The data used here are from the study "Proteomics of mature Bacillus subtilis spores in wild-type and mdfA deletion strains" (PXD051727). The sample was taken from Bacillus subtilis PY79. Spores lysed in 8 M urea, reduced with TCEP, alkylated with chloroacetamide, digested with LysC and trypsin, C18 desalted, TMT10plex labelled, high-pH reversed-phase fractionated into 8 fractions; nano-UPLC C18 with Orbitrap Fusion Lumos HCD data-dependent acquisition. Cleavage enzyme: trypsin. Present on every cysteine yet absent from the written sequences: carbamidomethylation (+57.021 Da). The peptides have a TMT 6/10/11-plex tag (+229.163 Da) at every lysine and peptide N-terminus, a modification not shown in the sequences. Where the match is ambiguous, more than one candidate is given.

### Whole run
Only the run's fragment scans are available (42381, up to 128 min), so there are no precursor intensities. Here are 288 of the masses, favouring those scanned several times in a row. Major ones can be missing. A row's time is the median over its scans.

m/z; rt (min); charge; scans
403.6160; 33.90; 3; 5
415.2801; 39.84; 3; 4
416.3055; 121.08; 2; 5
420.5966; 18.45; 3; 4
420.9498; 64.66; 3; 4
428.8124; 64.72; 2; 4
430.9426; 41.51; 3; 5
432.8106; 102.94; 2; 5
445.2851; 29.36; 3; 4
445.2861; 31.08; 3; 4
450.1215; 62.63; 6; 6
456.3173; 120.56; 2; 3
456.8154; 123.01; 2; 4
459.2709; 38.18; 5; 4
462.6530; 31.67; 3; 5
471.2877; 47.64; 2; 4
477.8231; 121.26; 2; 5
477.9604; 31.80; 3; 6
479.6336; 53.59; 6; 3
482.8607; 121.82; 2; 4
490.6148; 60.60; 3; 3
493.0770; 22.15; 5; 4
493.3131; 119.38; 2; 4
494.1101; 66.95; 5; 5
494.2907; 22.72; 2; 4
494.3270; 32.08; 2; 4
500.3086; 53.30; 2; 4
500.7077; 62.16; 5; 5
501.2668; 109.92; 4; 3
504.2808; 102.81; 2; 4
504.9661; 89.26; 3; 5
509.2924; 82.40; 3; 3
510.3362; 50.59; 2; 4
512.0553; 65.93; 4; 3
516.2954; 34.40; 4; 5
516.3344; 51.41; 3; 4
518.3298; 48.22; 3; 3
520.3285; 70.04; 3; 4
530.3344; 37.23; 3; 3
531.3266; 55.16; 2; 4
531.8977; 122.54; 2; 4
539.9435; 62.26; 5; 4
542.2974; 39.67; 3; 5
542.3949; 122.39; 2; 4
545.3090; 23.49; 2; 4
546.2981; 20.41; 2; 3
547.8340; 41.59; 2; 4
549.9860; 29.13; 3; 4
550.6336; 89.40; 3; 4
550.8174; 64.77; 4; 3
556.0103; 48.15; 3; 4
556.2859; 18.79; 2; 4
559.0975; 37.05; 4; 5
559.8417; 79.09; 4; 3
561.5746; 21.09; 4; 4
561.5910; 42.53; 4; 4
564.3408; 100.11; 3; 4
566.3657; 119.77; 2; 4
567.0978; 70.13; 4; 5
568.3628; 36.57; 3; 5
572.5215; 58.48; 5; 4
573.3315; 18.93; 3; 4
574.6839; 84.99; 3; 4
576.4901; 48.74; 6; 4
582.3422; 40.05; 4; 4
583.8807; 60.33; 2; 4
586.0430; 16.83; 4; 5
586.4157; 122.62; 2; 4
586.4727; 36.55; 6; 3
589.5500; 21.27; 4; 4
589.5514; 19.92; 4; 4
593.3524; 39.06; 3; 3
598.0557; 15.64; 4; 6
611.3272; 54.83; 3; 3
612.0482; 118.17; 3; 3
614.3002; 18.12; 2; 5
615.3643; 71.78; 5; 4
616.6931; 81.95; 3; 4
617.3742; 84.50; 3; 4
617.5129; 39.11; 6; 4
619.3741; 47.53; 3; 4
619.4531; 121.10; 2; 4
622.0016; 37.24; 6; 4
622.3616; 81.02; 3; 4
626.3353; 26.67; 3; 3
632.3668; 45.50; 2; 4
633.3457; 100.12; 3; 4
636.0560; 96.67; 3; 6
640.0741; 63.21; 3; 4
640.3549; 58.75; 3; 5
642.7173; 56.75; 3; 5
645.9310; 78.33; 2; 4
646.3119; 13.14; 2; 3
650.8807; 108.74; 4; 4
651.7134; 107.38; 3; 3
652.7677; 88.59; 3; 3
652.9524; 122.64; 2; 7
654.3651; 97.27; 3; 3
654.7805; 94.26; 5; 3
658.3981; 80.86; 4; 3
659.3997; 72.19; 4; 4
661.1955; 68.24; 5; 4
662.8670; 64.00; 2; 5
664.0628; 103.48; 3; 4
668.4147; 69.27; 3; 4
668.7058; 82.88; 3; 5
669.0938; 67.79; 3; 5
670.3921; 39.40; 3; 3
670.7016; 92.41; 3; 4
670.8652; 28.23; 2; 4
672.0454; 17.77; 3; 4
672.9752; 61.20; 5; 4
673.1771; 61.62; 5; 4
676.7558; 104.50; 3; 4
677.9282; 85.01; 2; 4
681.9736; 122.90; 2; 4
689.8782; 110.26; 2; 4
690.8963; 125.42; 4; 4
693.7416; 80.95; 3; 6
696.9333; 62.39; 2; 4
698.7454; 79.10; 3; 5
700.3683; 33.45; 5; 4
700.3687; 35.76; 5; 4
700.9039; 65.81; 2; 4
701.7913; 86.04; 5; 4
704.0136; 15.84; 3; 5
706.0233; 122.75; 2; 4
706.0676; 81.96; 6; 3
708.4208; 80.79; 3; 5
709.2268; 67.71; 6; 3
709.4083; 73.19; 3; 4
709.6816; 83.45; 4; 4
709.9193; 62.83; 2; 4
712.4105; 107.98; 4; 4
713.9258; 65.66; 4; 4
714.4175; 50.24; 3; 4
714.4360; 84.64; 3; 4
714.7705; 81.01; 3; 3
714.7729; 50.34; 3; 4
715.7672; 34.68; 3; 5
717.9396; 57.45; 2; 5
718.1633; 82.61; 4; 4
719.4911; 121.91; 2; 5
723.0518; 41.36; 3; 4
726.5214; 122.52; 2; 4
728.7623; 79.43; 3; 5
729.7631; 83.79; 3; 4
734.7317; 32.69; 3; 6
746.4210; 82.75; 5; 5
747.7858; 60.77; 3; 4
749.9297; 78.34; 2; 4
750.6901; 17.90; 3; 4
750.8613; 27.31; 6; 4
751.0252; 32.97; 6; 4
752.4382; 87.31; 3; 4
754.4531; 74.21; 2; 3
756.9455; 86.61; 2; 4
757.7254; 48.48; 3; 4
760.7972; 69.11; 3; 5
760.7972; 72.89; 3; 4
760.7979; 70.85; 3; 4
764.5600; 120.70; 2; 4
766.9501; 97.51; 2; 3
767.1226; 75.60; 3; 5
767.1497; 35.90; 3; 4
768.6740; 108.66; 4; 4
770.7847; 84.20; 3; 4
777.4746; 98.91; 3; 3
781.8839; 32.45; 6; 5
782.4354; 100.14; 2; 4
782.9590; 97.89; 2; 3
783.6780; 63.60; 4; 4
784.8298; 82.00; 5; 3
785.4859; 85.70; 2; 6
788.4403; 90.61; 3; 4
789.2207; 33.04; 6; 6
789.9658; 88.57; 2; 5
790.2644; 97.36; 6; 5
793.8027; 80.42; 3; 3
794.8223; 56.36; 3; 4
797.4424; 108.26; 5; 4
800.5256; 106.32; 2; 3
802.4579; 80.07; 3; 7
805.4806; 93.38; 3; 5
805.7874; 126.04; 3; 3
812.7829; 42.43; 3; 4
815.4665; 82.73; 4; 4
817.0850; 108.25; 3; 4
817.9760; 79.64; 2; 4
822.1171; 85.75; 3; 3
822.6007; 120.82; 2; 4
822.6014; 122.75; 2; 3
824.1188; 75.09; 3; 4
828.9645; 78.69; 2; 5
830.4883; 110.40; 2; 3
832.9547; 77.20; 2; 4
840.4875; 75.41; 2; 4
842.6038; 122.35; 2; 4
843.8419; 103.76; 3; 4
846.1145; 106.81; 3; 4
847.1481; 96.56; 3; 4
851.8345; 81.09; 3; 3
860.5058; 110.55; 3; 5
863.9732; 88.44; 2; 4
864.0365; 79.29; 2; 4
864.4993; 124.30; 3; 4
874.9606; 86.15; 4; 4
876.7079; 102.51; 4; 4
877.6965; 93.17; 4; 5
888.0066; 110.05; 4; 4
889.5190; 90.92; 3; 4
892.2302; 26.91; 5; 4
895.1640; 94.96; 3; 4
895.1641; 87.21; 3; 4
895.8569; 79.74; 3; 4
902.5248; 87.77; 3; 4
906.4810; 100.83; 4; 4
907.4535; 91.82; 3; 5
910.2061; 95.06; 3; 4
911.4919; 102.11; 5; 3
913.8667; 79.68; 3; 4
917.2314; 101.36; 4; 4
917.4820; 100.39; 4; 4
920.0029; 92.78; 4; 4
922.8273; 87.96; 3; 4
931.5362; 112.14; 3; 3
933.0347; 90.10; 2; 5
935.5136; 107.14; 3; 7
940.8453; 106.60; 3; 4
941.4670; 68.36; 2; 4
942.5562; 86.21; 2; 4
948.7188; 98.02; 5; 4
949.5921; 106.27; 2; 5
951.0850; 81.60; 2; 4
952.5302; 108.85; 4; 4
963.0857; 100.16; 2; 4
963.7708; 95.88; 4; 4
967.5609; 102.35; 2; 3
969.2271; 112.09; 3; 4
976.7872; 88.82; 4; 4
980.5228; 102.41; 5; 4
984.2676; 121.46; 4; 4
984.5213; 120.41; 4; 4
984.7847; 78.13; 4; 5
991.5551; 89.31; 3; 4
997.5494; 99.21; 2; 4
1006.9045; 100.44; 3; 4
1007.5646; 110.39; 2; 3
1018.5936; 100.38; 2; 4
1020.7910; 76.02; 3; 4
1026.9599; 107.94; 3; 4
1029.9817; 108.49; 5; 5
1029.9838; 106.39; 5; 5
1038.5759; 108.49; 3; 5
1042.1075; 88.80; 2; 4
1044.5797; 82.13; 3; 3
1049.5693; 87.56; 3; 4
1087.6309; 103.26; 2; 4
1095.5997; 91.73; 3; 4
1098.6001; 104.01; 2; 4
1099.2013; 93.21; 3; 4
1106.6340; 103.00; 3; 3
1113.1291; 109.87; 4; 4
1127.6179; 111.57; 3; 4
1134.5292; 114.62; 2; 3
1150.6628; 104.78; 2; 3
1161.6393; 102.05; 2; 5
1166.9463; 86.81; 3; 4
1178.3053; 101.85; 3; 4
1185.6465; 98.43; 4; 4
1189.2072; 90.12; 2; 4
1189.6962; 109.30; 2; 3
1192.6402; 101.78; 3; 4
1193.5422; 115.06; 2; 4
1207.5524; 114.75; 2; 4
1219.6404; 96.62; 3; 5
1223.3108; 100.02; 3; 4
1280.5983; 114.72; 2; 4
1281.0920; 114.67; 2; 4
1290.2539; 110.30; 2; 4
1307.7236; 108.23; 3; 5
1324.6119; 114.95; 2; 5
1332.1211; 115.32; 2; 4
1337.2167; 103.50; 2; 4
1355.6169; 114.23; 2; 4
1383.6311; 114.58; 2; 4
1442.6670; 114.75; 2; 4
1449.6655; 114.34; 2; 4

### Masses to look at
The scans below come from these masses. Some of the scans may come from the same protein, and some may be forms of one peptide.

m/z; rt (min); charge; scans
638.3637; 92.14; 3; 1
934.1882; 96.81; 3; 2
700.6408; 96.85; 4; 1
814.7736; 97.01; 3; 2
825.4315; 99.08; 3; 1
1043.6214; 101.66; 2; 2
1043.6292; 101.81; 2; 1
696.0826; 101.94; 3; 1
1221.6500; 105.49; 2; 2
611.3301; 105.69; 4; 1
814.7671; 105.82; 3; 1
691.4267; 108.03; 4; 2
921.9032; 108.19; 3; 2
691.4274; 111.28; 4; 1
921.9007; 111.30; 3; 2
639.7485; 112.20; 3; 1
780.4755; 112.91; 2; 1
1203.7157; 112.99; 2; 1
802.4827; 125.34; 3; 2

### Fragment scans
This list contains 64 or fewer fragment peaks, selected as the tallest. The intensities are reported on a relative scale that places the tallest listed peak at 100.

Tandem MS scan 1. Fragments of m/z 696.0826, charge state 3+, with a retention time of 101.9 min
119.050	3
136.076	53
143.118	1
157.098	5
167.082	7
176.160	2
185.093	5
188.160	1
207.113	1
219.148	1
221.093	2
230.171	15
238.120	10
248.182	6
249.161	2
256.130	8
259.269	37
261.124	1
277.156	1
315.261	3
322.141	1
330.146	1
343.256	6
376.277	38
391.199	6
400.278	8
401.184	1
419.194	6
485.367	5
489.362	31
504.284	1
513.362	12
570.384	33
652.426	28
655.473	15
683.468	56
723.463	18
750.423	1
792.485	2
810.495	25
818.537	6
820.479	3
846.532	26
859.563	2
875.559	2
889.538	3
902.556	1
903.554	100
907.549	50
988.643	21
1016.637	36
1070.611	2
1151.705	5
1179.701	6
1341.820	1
What it could be:
- LGIGLYGLYPSAYIK - very strong
Marked peaks:
136.076 imm. Y
157.098 PS-28 internal
167.082 PS-18 internal
185.093 PS internal
221.093 YG internal
230.171 intact tag
238.120 PSA-18 internal
249.161 LY-28 internal
256.130 PSA internal
261.124 YP internal
277.156 LY internal
315.261 a1
322.141 SAY internal
343.256 b1
376.277 y1
391.199 GLYG internal
400.278 b2
419.194 YPSA internal
485.367 a3
489.362 y2
513.362 b3
570.384 b4
652.426 y3
655.473 a5
683.468 b5
723.463 y4
750.423 y11-17^2
792.485 y5-18
810.495 y5
818.537 a6
846.532 b6
875.559 a7
889.538 y6-18
903.554 b7
907.549 y6
988.643 a8
1016.637 b8
1070.611 y7
1151.705 a9
1179.701 b9

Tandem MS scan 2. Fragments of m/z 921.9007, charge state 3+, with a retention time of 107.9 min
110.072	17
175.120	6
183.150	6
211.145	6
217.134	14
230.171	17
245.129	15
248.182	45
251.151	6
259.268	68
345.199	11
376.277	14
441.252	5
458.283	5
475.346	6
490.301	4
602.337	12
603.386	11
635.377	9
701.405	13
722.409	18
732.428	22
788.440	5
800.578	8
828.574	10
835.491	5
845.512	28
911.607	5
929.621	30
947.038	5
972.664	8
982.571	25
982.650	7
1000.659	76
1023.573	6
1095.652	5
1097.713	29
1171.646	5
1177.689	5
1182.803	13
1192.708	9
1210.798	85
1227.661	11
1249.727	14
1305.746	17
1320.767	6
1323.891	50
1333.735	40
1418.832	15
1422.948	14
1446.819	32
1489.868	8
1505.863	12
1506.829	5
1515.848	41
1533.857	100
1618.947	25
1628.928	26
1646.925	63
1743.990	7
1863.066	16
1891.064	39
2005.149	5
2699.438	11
What it could be:
- KAGITAPILVLGFTSLSCVK with an M+1 precursor - very strong
Marked peaks:
230.171 intact tag
376.277 y1
475.346 y2
635.377 y3
722.409 y4
800.578 a4
828.574 b4
835.491 y5
911.607 b5-18
929.621 b5
972.664 a6
982.650 b6-18
1000.659 b6
1023.573 y7
1097.713 b7
1182.803 a8
1210.798 b8
1227.661 y9
1323.891 b9
1422.948 b10

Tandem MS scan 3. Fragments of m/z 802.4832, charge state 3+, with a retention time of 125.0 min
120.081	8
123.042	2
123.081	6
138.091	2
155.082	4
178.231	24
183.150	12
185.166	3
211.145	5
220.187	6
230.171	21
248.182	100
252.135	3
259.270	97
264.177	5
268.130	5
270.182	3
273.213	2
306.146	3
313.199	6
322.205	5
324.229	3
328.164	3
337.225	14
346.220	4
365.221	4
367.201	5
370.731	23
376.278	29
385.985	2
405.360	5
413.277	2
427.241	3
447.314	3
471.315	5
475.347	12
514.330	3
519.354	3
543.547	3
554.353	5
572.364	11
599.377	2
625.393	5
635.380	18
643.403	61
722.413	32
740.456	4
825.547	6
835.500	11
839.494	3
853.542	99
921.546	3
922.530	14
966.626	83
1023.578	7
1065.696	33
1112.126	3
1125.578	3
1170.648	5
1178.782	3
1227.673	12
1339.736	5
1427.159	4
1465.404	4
What it could be:
- AGITAPILVLGFTSLSCVK - very strong
Marked peaks:
120.081 imm. F
183.150 PI-28 internal
211.145 PI internal
230.171 intact tag
270.182 VLG internal
273.213 a1
306.146 GFT internal
324.229 PIL internal
376.278 y1
471.315 b3
475.347 y2
554.353 b4-18
572.364 b4
625.393 b5-18
635.380 y3
643.403 b5
722.413 y4
740.456 b6
825.547 a7
835.500 y5
853.542 b7
922.530 y6
966.626 b8
1023.578 y7
1065.696 b9
1170.648 y8
1178.782 b10
1227.673 y9

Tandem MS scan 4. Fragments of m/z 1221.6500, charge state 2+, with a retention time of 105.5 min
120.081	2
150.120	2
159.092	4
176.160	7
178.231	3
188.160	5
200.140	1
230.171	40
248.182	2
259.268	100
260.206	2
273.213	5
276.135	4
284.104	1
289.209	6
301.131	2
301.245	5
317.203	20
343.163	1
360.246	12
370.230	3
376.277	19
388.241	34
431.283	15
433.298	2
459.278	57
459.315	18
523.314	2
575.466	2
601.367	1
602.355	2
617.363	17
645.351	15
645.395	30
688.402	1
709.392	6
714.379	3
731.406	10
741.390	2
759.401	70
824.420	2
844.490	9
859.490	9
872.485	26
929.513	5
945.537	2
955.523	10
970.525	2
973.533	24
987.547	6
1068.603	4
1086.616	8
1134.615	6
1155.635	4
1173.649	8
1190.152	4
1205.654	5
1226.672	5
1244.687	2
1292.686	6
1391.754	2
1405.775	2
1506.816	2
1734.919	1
What it could be:
- SAAWNITLSAFQVDWM(+15.99)K - very strong
Marked peaks:
120.081 imm. F
159.092 imm. W
230.171 intact tag
276.135 FQ internal
289.209 a1
301.131 WN internal
317.203 b1
343.163 QVD internal
360.246 a2
370.230 b2-18
376.277 y1
388.241 b2
431.283 a3
459.278 b3
459.315 y2-64
523.314 y2
617.363 a4
645.351 b4
645.395 y3-64
709.392 y3
731.406 a5
741.390 b5-18
759.401 b5
824.420 y4
844.490 a6
859.490 y5-64
872.485 b6
945.537 a7
955.523 b7-18
973.533 b7
987.547 y6-64
1068.603 b8-18
1086.616 b8
1134.615 y7-64
1155.635 b9-18
1173.649 b9
1205.654 y8-64
1226.672 b10-18
1244.687 b10
1292.686 y9-64
1391.754 b11
1405.775 y10-64
1506.816 y11-64

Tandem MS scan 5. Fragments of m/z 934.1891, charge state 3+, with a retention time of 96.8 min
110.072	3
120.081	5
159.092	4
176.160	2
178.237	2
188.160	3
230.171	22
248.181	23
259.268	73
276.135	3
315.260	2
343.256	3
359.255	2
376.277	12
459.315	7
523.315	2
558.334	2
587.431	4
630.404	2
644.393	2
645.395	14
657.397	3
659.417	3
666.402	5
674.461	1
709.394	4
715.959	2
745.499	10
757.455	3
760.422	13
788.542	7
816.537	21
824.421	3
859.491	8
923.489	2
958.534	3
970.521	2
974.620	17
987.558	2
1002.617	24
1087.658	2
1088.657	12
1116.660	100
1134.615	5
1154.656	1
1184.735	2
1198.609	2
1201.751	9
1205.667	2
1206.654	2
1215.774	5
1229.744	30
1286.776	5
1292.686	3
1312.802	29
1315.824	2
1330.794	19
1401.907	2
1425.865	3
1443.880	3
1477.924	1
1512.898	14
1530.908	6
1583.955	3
What it could be:
- KSAAWNITLSAFQVDWM(+15.99)K with an M+1 precursor - very strong
Marked peaks:
120.081 imm. F
159.092 imm. W
230.171 intact tag
276.135 FQ internal
359.255 y1-17
376.277 y1
459.315 y2-64
523.315 y2
587.431 b1
645.395 y3-64
674.461 b2
709.394 y3
745.499 b3
760.422 y4-64
788.542 a4
816.537 b4
824.421 y4
859.491 y5-64
923.489 y5
974.620 a5
1002.617 b5
1116.660 b6
1134.615 y7-64
1198.609 y7
1201.751 a7
1229.744 b7
1292.686 y9-64
1330.794 b8
1425.865 b9-18
1443.880 b9
1512.898 b10-18
1530.908 b10

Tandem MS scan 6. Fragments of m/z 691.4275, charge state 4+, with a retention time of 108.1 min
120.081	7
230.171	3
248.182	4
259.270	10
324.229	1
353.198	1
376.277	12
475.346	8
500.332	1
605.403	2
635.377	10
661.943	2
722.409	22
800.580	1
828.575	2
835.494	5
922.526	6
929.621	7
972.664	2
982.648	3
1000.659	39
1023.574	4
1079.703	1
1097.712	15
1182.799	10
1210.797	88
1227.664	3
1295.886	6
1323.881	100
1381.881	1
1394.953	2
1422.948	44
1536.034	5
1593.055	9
Against scan 3, the neutral mass is about 357.25 Da heavier. Shared peaks include that scan's y1, y2, y3, y4, y5, y6, y7 and y9. Shifted by that mass: that scan's b3 to 828.575 (b4 here), b4 to 929.621 (b5 here), b5 to 1000.659 (b6 here), b6 to 1097.712 (b7 here), b7 to 1210.797 (b8 here).
What it could be:
- KAGITAPILVLGFTSLSCVK - very strong
Marked peaks:
120.081 imm. F
230.171 intact tag
324.229 PIL internal
353.198 y4-17^2
376.277 y1
475.346 y2
635.377 y3
722.409 y4
800.580 a4
828.575 b4
835.494 y5
922.526 y6
929.621 b5
972.664 a6
982.648 b6-18
1000.659 b6
1023.574 y7
1079.703 b7-18
1097.712 b7
1182.799 a8
1210.797 b8
1227.664 y9
1295.886 a9
1323.881 b9
1394.953 a10
1422.948 b10
1536.034 b11
1593.055 b12

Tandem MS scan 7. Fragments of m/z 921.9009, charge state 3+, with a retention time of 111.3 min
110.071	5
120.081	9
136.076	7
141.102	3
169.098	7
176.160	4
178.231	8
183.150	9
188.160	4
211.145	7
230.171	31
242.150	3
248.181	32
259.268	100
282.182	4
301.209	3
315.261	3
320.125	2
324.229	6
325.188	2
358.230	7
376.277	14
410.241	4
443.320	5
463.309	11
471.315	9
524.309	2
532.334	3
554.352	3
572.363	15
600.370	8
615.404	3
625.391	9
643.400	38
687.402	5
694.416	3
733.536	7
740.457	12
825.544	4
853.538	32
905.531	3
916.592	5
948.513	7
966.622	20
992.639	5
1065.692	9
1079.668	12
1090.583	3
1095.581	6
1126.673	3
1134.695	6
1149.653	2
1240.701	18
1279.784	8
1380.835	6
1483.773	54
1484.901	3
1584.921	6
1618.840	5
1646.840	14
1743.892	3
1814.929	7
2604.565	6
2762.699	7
What it could be:
- AGITAPILVLGFTSLSCVKK with an M+1 precursor - very strong
Marked peaks:
120.081 imm. F
230.171 intact tag
282.182 API internal
301.209 b1
324.229 PIL internal
358.230 b2
376.277 y1
443.320 a3
471.315 b3
554.352 b4-18
572.363 b4
615.404 a5
625.391 b5-18
643.400 b5
733.536 y2
740.457 b6
825.544 a7
853.538 b7
966.622 b8
992.639 y4
1065.692 b9
1079.668 y5
1279.784 y7
1380.835 y8
1584.921 y10
2762.699 precursor

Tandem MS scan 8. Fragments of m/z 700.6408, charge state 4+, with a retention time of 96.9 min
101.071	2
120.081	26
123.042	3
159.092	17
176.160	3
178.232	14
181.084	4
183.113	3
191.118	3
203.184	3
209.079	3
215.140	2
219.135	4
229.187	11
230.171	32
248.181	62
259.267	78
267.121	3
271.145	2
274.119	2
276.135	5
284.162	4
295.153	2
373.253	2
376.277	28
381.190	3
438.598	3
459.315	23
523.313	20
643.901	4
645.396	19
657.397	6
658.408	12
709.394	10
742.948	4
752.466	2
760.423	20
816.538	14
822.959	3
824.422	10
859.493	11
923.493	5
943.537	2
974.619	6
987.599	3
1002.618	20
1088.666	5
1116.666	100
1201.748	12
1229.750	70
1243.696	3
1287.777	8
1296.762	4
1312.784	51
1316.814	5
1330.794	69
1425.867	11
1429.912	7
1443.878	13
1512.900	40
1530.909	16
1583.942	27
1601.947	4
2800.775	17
Compared with scan 4, the neutral mass is about 357.25 Da heavier. Recurring here: that scan's y1, y2, y3 and y4. Moved by the same mass: that scan's b3 to 816.538 (b4 here), b4 to 1002.618 (b5 here), b5 to 1116.666 (b6 here), b6 to 1229.750 (b7 here), b7 to 1330.794 (b8 here).
What it could be:
- KSAAWNITLSAFQVDWM(+15.99)K - very strong
Marked peaks:
101.071 imm. Q
120.081 imm. F
159.092 imm. W
215.140 IT internal
230.171 intact tag
276.135 FQ internal
373.253 b3^2
376.277 y1
459.315 y2-64
523.313 y2
645.396 y3-64
709.394 y3
760.423 y4-64
816.538 b4
824.422 y4
859.493 y5-64
923.493 y5
974.619 a5
1002.618 b5
1088.666 a6
1116.666 b6
1201.748 a7
1229.750 b7
1312.784 b8-18
1330.794 b8
1425.867 b9-18
1443.878 b9
1512.900 b10-18
1530.909 b10
1583.942 b11-18
1601.947 b11

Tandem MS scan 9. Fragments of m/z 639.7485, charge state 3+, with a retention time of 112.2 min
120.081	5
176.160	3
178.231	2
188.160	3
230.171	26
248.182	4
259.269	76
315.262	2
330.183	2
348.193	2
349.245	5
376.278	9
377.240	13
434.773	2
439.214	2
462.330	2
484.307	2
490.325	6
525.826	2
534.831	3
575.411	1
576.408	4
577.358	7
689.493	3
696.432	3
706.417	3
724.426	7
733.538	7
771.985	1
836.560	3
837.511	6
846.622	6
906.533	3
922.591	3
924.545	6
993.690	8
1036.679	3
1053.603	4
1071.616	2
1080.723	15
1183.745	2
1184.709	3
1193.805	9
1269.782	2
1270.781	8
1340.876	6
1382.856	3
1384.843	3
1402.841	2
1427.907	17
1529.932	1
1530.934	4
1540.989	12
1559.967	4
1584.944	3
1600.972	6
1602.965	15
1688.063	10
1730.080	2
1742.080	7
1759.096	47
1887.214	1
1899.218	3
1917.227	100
What it could be:
- FISFLSFLKK - strong
Marked peaks:
120.081 imm. F
230.171 intact tag
330.183 ISF-18 internal
348.193 ISF internal
349.245 a1
376.278 y1
377.240 b1
462.330 a2
490.325 b2
577.358 b3
696.432 a4
706.417 b4-18
724.426 b4
733.538 y2
837.511 b5
846.622 y3
906.533 b6-18
924.545 b6
993.690 y4
1053.603 b7-18
1071.616 b7
1080.723 y5
1193.805 y6
1340.876 y7
1427.907 y8
1540.989 y9
1917.227 precursor

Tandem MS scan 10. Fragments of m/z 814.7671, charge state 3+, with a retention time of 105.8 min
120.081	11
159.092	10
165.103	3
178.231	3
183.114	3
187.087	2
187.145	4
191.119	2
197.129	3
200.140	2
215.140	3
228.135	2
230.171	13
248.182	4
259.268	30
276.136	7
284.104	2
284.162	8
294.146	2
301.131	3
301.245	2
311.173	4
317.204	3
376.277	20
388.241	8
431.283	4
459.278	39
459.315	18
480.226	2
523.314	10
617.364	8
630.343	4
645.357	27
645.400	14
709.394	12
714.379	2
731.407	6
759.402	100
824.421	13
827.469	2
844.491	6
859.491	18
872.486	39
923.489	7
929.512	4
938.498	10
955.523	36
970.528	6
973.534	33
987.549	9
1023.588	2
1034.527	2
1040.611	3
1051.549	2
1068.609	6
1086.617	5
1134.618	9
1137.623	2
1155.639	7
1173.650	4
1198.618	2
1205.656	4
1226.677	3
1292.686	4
Same neutral mass as scan 4, in a different charge state and at about the same time. Recurring here: that scan's b6, b7, b8, b9, y1, y2, y3 and y4.
What it could be:
- SAAWNITLSAFQVDWM(+15.99)K - very strong
Marked peaks:
120.081 imm. F
159.092 imm. W
187.145 IT-28 internal
197.129 IT-18 internal
200.140 NI-28 internal
215.140 IT internal
228.135 NI internal
230.171 intact tag
276.136 FQ internal
301.131 WN internal
317.204 b1
376.277 y1
388.241 b2
431.283 a3
459.278 b3
459.315 y2-64
523.314 y2
617.364 a4
645.357 b4
709.394 y3
731.407 a5
759.402 b5
824.421 y4
844.491 a6
859.491 y5-64
872.486 b6
923.489 y5
955.523 b7-18
973.534 b7
987.549 y6-64
1034.527 y6-17
1051.549 y6
1068.609 b8-18
1086.617 b8
1134.618 y7-64
1155.639 b9-18
1173.650 b9
1198.618 y7
1205.656 y8-64
1226.677 b10-18
1292.686 y9-64

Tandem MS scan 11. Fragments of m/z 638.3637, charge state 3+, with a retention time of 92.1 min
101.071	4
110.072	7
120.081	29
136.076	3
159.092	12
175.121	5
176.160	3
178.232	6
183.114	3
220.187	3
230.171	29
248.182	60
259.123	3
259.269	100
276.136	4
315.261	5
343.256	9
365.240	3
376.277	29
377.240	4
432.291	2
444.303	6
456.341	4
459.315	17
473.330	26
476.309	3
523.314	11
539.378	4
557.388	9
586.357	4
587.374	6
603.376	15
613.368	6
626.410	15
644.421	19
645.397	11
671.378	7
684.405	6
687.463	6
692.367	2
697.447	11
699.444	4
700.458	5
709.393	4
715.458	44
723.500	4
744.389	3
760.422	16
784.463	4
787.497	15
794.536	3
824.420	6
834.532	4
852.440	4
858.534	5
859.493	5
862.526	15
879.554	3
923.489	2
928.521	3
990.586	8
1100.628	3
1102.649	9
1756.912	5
Compared with scan 10, the neutral mass is about 529.21 Da lighter. Shared peaks include that scan's y1, y2, y3, y4 and y5.
What it could be:
- ITLSAFQVDWM(+15.99)K - strong
Marked peaks:
101.071 imm. Q
120.081 imm. F
159.092 imm. W
230.171 intact tag
315.261 a1
343.256 b1
376.277 y1
444.303 b2
459.315 y2-64
523.314 y2
539.378 b3-18
557.388 b3
626.410 b4-18
644.421 b4
645.397 y3-64
687.463 a5
692.367 y3-17
697.447 b5-18
709.393 y3
715.458 b5
760.422 y4-64
824.420 y4
834.532 a6
859.493 y5-64
862.526 b6
923.489 y5
990.586 b7

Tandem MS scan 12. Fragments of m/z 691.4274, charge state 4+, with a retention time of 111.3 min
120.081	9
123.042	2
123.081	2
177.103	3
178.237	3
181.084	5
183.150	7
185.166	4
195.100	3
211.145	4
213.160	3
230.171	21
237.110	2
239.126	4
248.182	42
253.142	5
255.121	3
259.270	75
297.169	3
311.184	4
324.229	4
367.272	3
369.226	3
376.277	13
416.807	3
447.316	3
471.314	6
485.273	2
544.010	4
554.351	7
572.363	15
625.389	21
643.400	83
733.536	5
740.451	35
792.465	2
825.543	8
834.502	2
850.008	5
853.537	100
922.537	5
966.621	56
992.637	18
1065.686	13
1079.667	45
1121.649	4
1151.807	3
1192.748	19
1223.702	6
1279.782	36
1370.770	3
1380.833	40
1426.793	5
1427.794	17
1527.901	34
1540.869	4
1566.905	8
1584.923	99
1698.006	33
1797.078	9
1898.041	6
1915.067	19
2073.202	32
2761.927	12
Relative to scan 3, this peptide measures about 357.25 Da heavier. The peaks in common include that scan's b3, b4, b5, b6, b7, b8, b9 and y1. Moved by the same mass: scan 3's y3 to 992.637 (y4 here), y4 to 1079.667 (y5 here), y5 to 1192.748 (y6 here), y6 to 1279.782 (y7 here), y7 to 1380.833 (y8 here).
What it could be:
- AGITAPILVLGFTSLSCVKK - very strong
Marked peaks:
120.081 imm. F
183.150 PI-28 internal
185.166 LV-28 internal
211.145 PI internal
213.160 LV internal
230.171 intact tag
324.229 PIL internal
367.272 y2^2
376.277 y1
416.807 y3^2
471.314 b3
554.351 b4-18
572.363 b4
625.389 b5-18
643.400 b5
733.536 y2
740.451 b6
825.543 a7
853.537 b7
966.621 b8
992.637 y4
1065.686 b9
1079.667 y5
1192.748 y6
1279.782 y7
1380.833 y8
1527.901 y9
1566.905 y10-18
1584.923 y10
1698.006 y11
1797.078 y12

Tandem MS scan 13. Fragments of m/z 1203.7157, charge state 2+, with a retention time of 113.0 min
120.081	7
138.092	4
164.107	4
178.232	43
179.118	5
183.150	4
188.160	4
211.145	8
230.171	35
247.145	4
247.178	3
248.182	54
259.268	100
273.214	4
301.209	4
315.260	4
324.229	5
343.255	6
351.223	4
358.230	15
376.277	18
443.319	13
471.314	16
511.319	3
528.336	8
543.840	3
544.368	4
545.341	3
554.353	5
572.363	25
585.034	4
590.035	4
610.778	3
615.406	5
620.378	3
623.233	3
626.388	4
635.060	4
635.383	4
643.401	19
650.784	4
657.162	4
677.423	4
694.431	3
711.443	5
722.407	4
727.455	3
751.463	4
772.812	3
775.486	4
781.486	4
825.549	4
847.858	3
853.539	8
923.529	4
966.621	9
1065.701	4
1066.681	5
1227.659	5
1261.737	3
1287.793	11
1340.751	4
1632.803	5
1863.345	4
What it could be:
- AGITAPILVLGFTSLSCVK with an M+1 precursor - very strong
Marked peaks:
120.081 imm. F
230.171 intact tag
273.214 a1
301.209 b1
324.229 PIL internal
358.230 b2
376.277 y1
443.319 a3
471.314 b3
544.368 a4
554.353 b4-18
572.363 b4
615.406 a5
635.383 y3
643.401 b5
722.407 y4
853.539 b7
966.621 b8
1065.701 b9
1227.659 y9
1340.751 y10

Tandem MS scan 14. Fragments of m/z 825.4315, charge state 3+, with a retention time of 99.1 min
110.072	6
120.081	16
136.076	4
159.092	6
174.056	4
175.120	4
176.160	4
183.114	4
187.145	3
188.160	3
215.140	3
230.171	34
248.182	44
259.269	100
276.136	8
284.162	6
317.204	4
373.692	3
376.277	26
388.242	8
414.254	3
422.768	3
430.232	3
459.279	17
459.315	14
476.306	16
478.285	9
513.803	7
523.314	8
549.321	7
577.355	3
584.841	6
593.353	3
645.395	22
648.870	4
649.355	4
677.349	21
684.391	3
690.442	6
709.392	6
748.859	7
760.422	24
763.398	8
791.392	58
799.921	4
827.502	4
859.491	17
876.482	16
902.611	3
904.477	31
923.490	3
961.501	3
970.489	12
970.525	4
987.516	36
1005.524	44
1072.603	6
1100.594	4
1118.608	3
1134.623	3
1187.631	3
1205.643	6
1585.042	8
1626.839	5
Relative to scan 4, this peptide measures about 31.99 Da heavier. The peaks in common include scan 4's b1, b2, b3, y1, y2 and y3. Moved by the same mass: scan 4's b4 to 677.349, b5 to 791.392, b6 to 904.477, b7 to 1005.524, b8 to 1118.608.
What it could be:
- SAAW(+31.99)NITLSAFQVDWM(+15.99)K - strong
Marked peaks:
120.081 imm. F
159.092 imm. W
230.171 intact tag
317.204 b1
376.277 y1
388.242 b2
459.279 b3
459.315 y2-64
523.314 y2
645.395 y3-64
649.355 a4
677.349 b4
709.392 y3
760.422 y4-64
763.398 a5
791.392 b5
859.491 y5-64
876.482 a6
904.477 b6
923.490 y5
987.516 b7-18
1005.524 b7
1100.594 b8-18
1118.608 b8
1134.623 y7-64
1187.631 b9-18
1205.643 b9

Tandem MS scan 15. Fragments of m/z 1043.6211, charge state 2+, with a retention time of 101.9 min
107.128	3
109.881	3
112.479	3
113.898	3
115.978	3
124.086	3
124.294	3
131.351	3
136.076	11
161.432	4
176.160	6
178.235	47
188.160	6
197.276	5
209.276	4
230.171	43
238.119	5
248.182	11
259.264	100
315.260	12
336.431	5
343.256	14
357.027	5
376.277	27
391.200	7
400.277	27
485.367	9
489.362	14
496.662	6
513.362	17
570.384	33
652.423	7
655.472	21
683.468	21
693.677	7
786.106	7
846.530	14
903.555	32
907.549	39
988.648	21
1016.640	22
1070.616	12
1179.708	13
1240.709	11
Same neutral mass as scan 1, in a different charge state and at about the same time. Recurring here: that scan's b7, b8, b9, y1, y2, y3, y6 and y7.
What it could be:
- LGIGLYGLYPSAYIK - very strong
Marked peaks:
136.076 imm. Y
230.171 intact tag
315.260 a1
343.256 b1
376.277 y1
391.200 GLYG internal
400.277 b2
485.367 a3
489.362 y2
513.362 b3
570.384 b4
652.423 y3
655.472 a5
683.468 b5
846.530 b6
903.555 b7
907.549 y6
988.648 a8
1016.640 b8
1070.616 y7
1179.708 b9
1240.709 y9

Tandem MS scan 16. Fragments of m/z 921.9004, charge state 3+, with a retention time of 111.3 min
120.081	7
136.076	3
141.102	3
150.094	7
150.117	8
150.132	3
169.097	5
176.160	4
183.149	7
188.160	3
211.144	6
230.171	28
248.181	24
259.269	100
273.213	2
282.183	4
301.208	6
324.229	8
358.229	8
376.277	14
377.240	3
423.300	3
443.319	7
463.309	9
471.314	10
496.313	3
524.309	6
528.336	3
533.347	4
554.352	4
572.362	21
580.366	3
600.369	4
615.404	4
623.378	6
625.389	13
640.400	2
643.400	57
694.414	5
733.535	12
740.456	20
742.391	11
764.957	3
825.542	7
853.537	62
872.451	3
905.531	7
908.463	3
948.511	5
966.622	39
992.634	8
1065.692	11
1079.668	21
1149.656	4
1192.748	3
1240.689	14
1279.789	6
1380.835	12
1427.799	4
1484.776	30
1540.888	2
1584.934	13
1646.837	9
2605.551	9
What it could be:
- AGITAPILVLGFTSLSCVKK with an M+1 precursor - very strong
Marked peaks:
120.081 imm. F
141.102 AP-28 internal
169.097 AP internal
183.149 PI-28 internal
211.144 PI internal
230.171 intact tag
273.213 a1
282.183 API internal
301.208 b1
324.229 PIL internal
358.229 b2
376.277 y1
423.300 PILV internal
443.319 a3
471.314 b3
554.352 b4-18
572.362 b4
615.404 a5
625.389 b5-18
640.400 y7^2
643.400 b5
733.535 y2
740.456 b6
825.542 a7
853.537 b7
966.622 b8
992.634 y4
1065.692 b9
1079.668 y5
1192.748 y6
1279.789 y7
1380.835 y8
1584.934 y10

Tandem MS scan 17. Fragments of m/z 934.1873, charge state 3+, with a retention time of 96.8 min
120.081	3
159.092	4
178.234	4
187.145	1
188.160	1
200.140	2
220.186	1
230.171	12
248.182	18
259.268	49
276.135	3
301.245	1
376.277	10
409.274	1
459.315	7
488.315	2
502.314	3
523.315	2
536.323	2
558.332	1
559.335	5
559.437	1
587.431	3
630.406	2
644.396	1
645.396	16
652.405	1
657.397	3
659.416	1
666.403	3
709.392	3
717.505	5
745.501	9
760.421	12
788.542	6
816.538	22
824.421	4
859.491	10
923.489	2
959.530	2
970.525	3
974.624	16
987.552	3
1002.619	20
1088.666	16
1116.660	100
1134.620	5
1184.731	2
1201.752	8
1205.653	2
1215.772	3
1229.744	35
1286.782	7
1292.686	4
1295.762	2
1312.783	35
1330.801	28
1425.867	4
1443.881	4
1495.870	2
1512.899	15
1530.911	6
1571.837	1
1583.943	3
What it could be:
- KSAAWNITLSAFQVDWM(+15.99)K with an M+1 precursor - very strong
Marked peaks:
120.081 imm. F
159.092 imm. W
230.171 intact tag
276.135 FQ internal
376.277 y1
459.315 y2-64
523.315 y2
559.437 a1
587.431 b1
645.396 y3-64
709.392 y3
717.505 a3
745.501 b3
760.421 y4-64
788.542 a4
816.538 b4
824.421 y4
859.491 y5-64
923.489 y5
974.624 a5
987.552 y6-64
1002.619 b5
1088.666 a6
1116.660 b6
1134.620 y7-64
1201.752 a7
1205.653 y8-64
1229.744 b7
1292.686 y9-64
1312.783 b8-18
1330.801 b8
1425.867 b9-18
1443.881 b9
1512.899 b10-18
1530.911 b10
1583.943 b11-18

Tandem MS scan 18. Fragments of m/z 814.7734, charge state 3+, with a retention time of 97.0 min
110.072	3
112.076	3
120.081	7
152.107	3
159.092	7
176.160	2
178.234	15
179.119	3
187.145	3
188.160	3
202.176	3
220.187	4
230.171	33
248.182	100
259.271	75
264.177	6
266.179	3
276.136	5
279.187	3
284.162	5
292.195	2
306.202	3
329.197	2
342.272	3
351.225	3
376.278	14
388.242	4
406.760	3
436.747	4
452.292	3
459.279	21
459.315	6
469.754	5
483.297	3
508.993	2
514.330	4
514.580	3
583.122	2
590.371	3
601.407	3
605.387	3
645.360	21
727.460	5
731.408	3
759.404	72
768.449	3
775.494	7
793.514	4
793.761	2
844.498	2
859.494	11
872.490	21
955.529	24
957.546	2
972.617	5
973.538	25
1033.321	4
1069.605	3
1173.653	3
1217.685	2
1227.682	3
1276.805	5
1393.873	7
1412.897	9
Same neutral mass as scan 4, at another charge, but 9 min earlier. Recurring here: that scan's b2, b3, b4, b5, b6, b7, b9 and y1.
What it could be:
- SAAWNITLSAFQVDWM(+15.99)K - strong
Marked peaks:
120.081 imm. F
159.092 imm. W
230.171 intact tag
376.278 y1
388.242 b2
459.279 b3
459.315 y2-64
645.360 b4
731.408 a5
759.404 b5
844.498 a6
859.494 y5-64
872.490 b6
955.529 b7-18
973.538 b7
1173.653 b9

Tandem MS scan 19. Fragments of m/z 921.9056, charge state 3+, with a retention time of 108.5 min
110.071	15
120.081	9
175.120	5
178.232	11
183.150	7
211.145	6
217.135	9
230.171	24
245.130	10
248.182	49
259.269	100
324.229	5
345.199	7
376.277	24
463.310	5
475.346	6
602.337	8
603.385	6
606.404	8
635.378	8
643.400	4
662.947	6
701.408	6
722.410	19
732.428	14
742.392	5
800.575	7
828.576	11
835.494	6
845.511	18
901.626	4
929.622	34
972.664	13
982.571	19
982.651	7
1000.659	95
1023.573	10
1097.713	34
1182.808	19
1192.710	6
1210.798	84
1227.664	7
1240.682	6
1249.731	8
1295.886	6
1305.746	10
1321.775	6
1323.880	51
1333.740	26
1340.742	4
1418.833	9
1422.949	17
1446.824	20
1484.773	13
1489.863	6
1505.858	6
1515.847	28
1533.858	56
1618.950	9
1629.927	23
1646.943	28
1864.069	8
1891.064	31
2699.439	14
What it could be:
- KAGITAPILVLGFTSLSCVK with an M+1 precursor - very strong
Marked peaks:
120.081 imm. F
230.171 intact tag
324.229 PIL internal
376.277 y1
475.346 y2
635.378 y3
722.410 y4
800.575 a4
828.576 b4
835.494 y5
901.626 a5
929.622 b5
972.664 a6
982.651 b6-18
1000.659 b6
1023.573 y7
1097.713 b7
1182.808 a8
1210.798 b8
1227.664 y9
1295.886 a9
1323.880 b9
1340.742 y10
1422.949 b10

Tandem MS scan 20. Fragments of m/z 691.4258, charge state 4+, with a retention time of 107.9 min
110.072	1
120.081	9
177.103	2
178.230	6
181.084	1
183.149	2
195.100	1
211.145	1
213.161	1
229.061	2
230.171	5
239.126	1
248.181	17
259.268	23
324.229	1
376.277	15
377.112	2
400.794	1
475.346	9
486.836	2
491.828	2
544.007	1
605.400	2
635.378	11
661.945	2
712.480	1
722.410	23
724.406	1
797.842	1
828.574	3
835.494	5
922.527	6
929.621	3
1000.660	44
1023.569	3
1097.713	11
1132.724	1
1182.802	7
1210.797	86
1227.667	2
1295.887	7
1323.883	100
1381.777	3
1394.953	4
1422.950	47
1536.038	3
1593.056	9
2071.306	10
The same precursor as scan 6 and at about the same time. Shared peaks include that scan's y1, y2, y3, y4, y5, y6, y7 and y9.
What it could be:
- KAGITAPILVLGFTSLSCVK - very strong
Marked peaks:
120.081 imm. F
183.149 PI-28 internal
211.145 PI internal
213.161 LV internal
230.171 intact tag
324.229 PIL internal
376.277 y1
475.346 y2
491.828 b6-18^2
635.378 y3
722.410 y4
828.574 b4
835.494 y5
922.527 y6
929.621 b5
1000.660 b6
1023.569 y7
1097.713 b7
1182.802 a8
1210.797 b8
1227.667 y9
1295.887 a9
1323.883 b9
1394.953 a10
1422.950 b10
1536.038 b11
1593.056 b12

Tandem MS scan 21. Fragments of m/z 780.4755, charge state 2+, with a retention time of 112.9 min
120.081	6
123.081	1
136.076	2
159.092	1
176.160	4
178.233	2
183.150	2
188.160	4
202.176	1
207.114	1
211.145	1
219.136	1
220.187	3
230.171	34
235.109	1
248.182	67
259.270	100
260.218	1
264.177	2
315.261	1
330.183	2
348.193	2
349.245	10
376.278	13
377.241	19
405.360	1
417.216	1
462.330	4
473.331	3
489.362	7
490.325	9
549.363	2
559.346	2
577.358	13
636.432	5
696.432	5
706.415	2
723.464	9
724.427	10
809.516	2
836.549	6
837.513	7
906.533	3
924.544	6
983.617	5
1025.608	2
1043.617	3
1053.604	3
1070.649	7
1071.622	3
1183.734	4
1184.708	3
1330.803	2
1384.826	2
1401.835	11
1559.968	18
Against scan 9, the neutral mass is about 357.29 Da lighter. Shared peaks include that scan's b1, b2, b3, b4, b5, b6, b7 and y1.
What it could be:
- FISFLSFLK - strong
Marked peaks:
120.081 imm. F
230.171 intact tag
330.183 ISF-18 internal
348.193 ISF internal
349.245 a1
376.278 y1
377.241 b1
462.330 a2
489.362 y2
490.325 b2
549.363 a3
559.346 b3-18
577.358 b3
636.432 y3
696.432 a4
706.415 b4-18
723.464 y4
724.427 b4
809.516 a5
836.549 y5
837.513 b5
906.533 b6-18
924.544 b6
983.617 y6
1043.617 a7
1053.604 b7-18
1070.649 y7
1071.622 b7
1183.734 y8
1184.708 b8
1559.968 precursor

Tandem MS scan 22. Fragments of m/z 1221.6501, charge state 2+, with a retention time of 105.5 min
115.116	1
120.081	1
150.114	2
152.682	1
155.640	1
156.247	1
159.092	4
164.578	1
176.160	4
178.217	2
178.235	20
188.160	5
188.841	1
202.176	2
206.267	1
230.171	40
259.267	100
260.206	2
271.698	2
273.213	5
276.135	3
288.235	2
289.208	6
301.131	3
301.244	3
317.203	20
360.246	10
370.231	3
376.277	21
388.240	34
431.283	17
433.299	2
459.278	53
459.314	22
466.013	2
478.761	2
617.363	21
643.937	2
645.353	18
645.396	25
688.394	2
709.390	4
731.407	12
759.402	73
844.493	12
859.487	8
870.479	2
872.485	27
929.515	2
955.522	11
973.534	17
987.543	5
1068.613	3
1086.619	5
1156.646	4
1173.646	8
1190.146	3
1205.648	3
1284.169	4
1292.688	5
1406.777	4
The same precursor as scan 4 and at about the same time. Shared peaks include scan 4's b4, b5, b6, b7, b8, b9, y1 and y3.
What it could be:
- SAAWNITLSAFQVDWM(+15.99)K - very strong
Marked peaks:
120.081 imm. F
159.092 imm. W
230.171 intact tag
276.135 FQ internal
289.208 a1
301.131 WN internal
317.203 b1
360.246 a2
370.231 b2-18
376.277 y1
388.240 b2
431.283 a3
459.278 b3
459.314 y2-64
617.363 a4
645.353 b4
645.396 y3-64
709.390 y3
731.407 a5
759.402 b5
844.493 a6
859.487 y5-64
872.485 b6
955.522 b7-18
973.534 b7
987.543 y6-64
1068.613 b8-18
1086.619 b8
1173.646 b9
1205.648 y8-64
1292.688 y9-64

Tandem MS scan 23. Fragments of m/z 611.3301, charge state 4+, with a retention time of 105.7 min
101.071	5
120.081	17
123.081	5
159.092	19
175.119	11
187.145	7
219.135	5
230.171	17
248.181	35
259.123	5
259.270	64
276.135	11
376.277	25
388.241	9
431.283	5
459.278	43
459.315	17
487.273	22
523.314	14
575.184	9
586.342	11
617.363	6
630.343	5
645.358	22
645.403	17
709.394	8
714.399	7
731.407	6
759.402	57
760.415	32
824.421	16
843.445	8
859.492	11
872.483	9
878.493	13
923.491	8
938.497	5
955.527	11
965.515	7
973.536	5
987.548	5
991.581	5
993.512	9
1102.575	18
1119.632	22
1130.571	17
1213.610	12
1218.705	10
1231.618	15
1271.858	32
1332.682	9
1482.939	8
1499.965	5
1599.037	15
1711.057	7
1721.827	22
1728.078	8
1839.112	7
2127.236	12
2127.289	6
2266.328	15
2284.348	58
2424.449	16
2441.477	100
The same neutral mass as scan 22, at another charge and at about the same time. The peaks in common include scan 22's b2, b3, b4, b5, b6, b7, y1 and y3.
What it could be:
- SAAWNITLSAFQVDWM(+15.99)K - very strong
Marked peaks:
101.071 imm. Q
120.081 imm. F
159.092 imm. W
230.171 intact tag
376.277 y1
388.241 b2
431.283 a3
459.278 b3
459.315 y2-64
523.314 y2
617.363 a4
645.358 b4
709.394 y3
731.407 a5
759.402 b5
824.421 y4
859.492 y5-64
872.483 b6
923.491 y5
955.527 b7-18
973.536 b7
987.548 y6-64

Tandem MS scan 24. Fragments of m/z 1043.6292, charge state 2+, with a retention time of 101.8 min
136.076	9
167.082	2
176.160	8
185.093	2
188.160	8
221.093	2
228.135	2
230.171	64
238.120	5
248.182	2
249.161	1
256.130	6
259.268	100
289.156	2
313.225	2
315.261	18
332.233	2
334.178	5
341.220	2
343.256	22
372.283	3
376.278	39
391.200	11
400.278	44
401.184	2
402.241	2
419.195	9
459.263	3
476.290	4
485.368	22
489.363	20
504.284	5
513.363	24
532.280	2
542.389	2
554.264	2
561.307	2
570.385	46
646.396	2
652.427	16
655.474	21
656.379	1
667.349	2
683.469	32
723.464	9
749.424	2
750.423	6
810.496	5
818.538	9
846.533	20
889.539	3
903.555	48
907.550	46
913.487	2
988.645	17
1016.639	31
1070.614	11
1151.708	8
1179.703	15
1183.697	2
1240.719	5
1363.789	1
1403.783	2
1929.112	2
Same precursor as scan 15 and at about the same time. The peaks in common include that scan's b8, b9, y1, y2, y3, y6, y7 and y9.
What it could be:
- LGIGLYGLYPSAYIK - strong
Marked peaks:
136.076 imm. Y
167.082 PS-18 internal
185.093 PS internal
221.093 YG internal
228.135 GIG internal
230.171 intact tag
238.120 PSA-18 internal
256.130 PSA internal
315.261 a1
334.178 GLY internal
341.220 GIGL internal
343.256 b1
372.283 a2
376.278 y1
391.200 GLYG internal
400.278 b2
419.195 YPSA internal
485.368 a3
489.363 y2
513.363 b3
532.280 PSAYI internal
542.389 a4
570.385 b4
652.427 y3
655.474 a5
683.469 b5
723.464 y4
750.423 y11-17^2
810.496 y5
818.538 a6
846.533 b6
889.539 y6-18
903.555 b7
907.550 y6
988.645 a8
1016.639 b8
1070.614 y7
1151.708 a9
1179.703 b9
1183.697 y8
1240.719 y9
1363.789 b11
1403.783 y10

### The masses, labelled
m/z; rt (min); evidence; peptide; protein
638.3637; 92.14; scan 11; ITLSAFQVDWM(+15.99)K; alr2
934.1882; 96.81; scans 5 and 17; KSAAWNITLSAFQVDWM(+15.99)K with an M+1 precursor; alr2
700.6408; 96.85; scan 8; KSAAWNITLSAFQVDWM(+15.99)K; alr2
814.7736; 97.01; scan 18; SAAWNITLSAFQVDWM(+15.99)K; alr2
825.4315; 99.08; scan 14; SAAW(+31.99)NITLSAFQVDWM(+15.99)K; alr2
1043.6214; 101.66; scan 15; LGIGLYGLYPSAYIK; alr2
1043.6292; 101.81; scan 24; LGIGLYGLYPSAYIK; alr2
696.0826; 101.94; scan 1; LGIGLYGLYPSAYIK; alr2
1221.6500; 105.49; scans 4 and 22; SAAWNITLSAFQVDWM(+15.99)K; alr2
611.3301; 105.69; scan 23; SAAWNITLSAFQVDWM(+15.99)K; alr2
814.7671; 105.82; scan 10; SAAWNITLSAFQVDWM(+15.99)K; alr2
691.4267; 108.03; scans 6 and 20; KAGITAPILVLGFTSLSCVK; alr2
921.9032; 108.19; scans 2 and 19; KAGITAPILVLGFTSLSCVK with an M+1 precursor; alr2
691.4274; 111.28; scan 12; AGITAPILVLGFTSLSCVKK; alr2
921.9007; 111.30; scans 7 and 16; AGITAPILVLGFTSLSCVKK with an M+1 precursor; alr2
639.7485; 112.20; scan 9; FISFLSFLKK; alr2
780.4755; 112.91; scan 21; FISFLSFLK; alr2
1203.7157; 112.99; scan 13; AGITAPILVLGFTSLSCVK with an M+1 precursor; alr2
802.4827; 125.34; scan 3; AGITAPILVLGFTSLSCVK; alr2

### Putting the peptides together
- Scans 1, 2, 3, 4, 5, 6, 7, 8, 9, 10, 11, 12, 13, 14, 15, 16, 17, 18, 19, 20, 21, 22, 23 and 24: 9 peptides of Alanine racemase 2 (alr2, P94494). These scans cover residues 75-112, 188-197 and 226-240 of its 394 residues.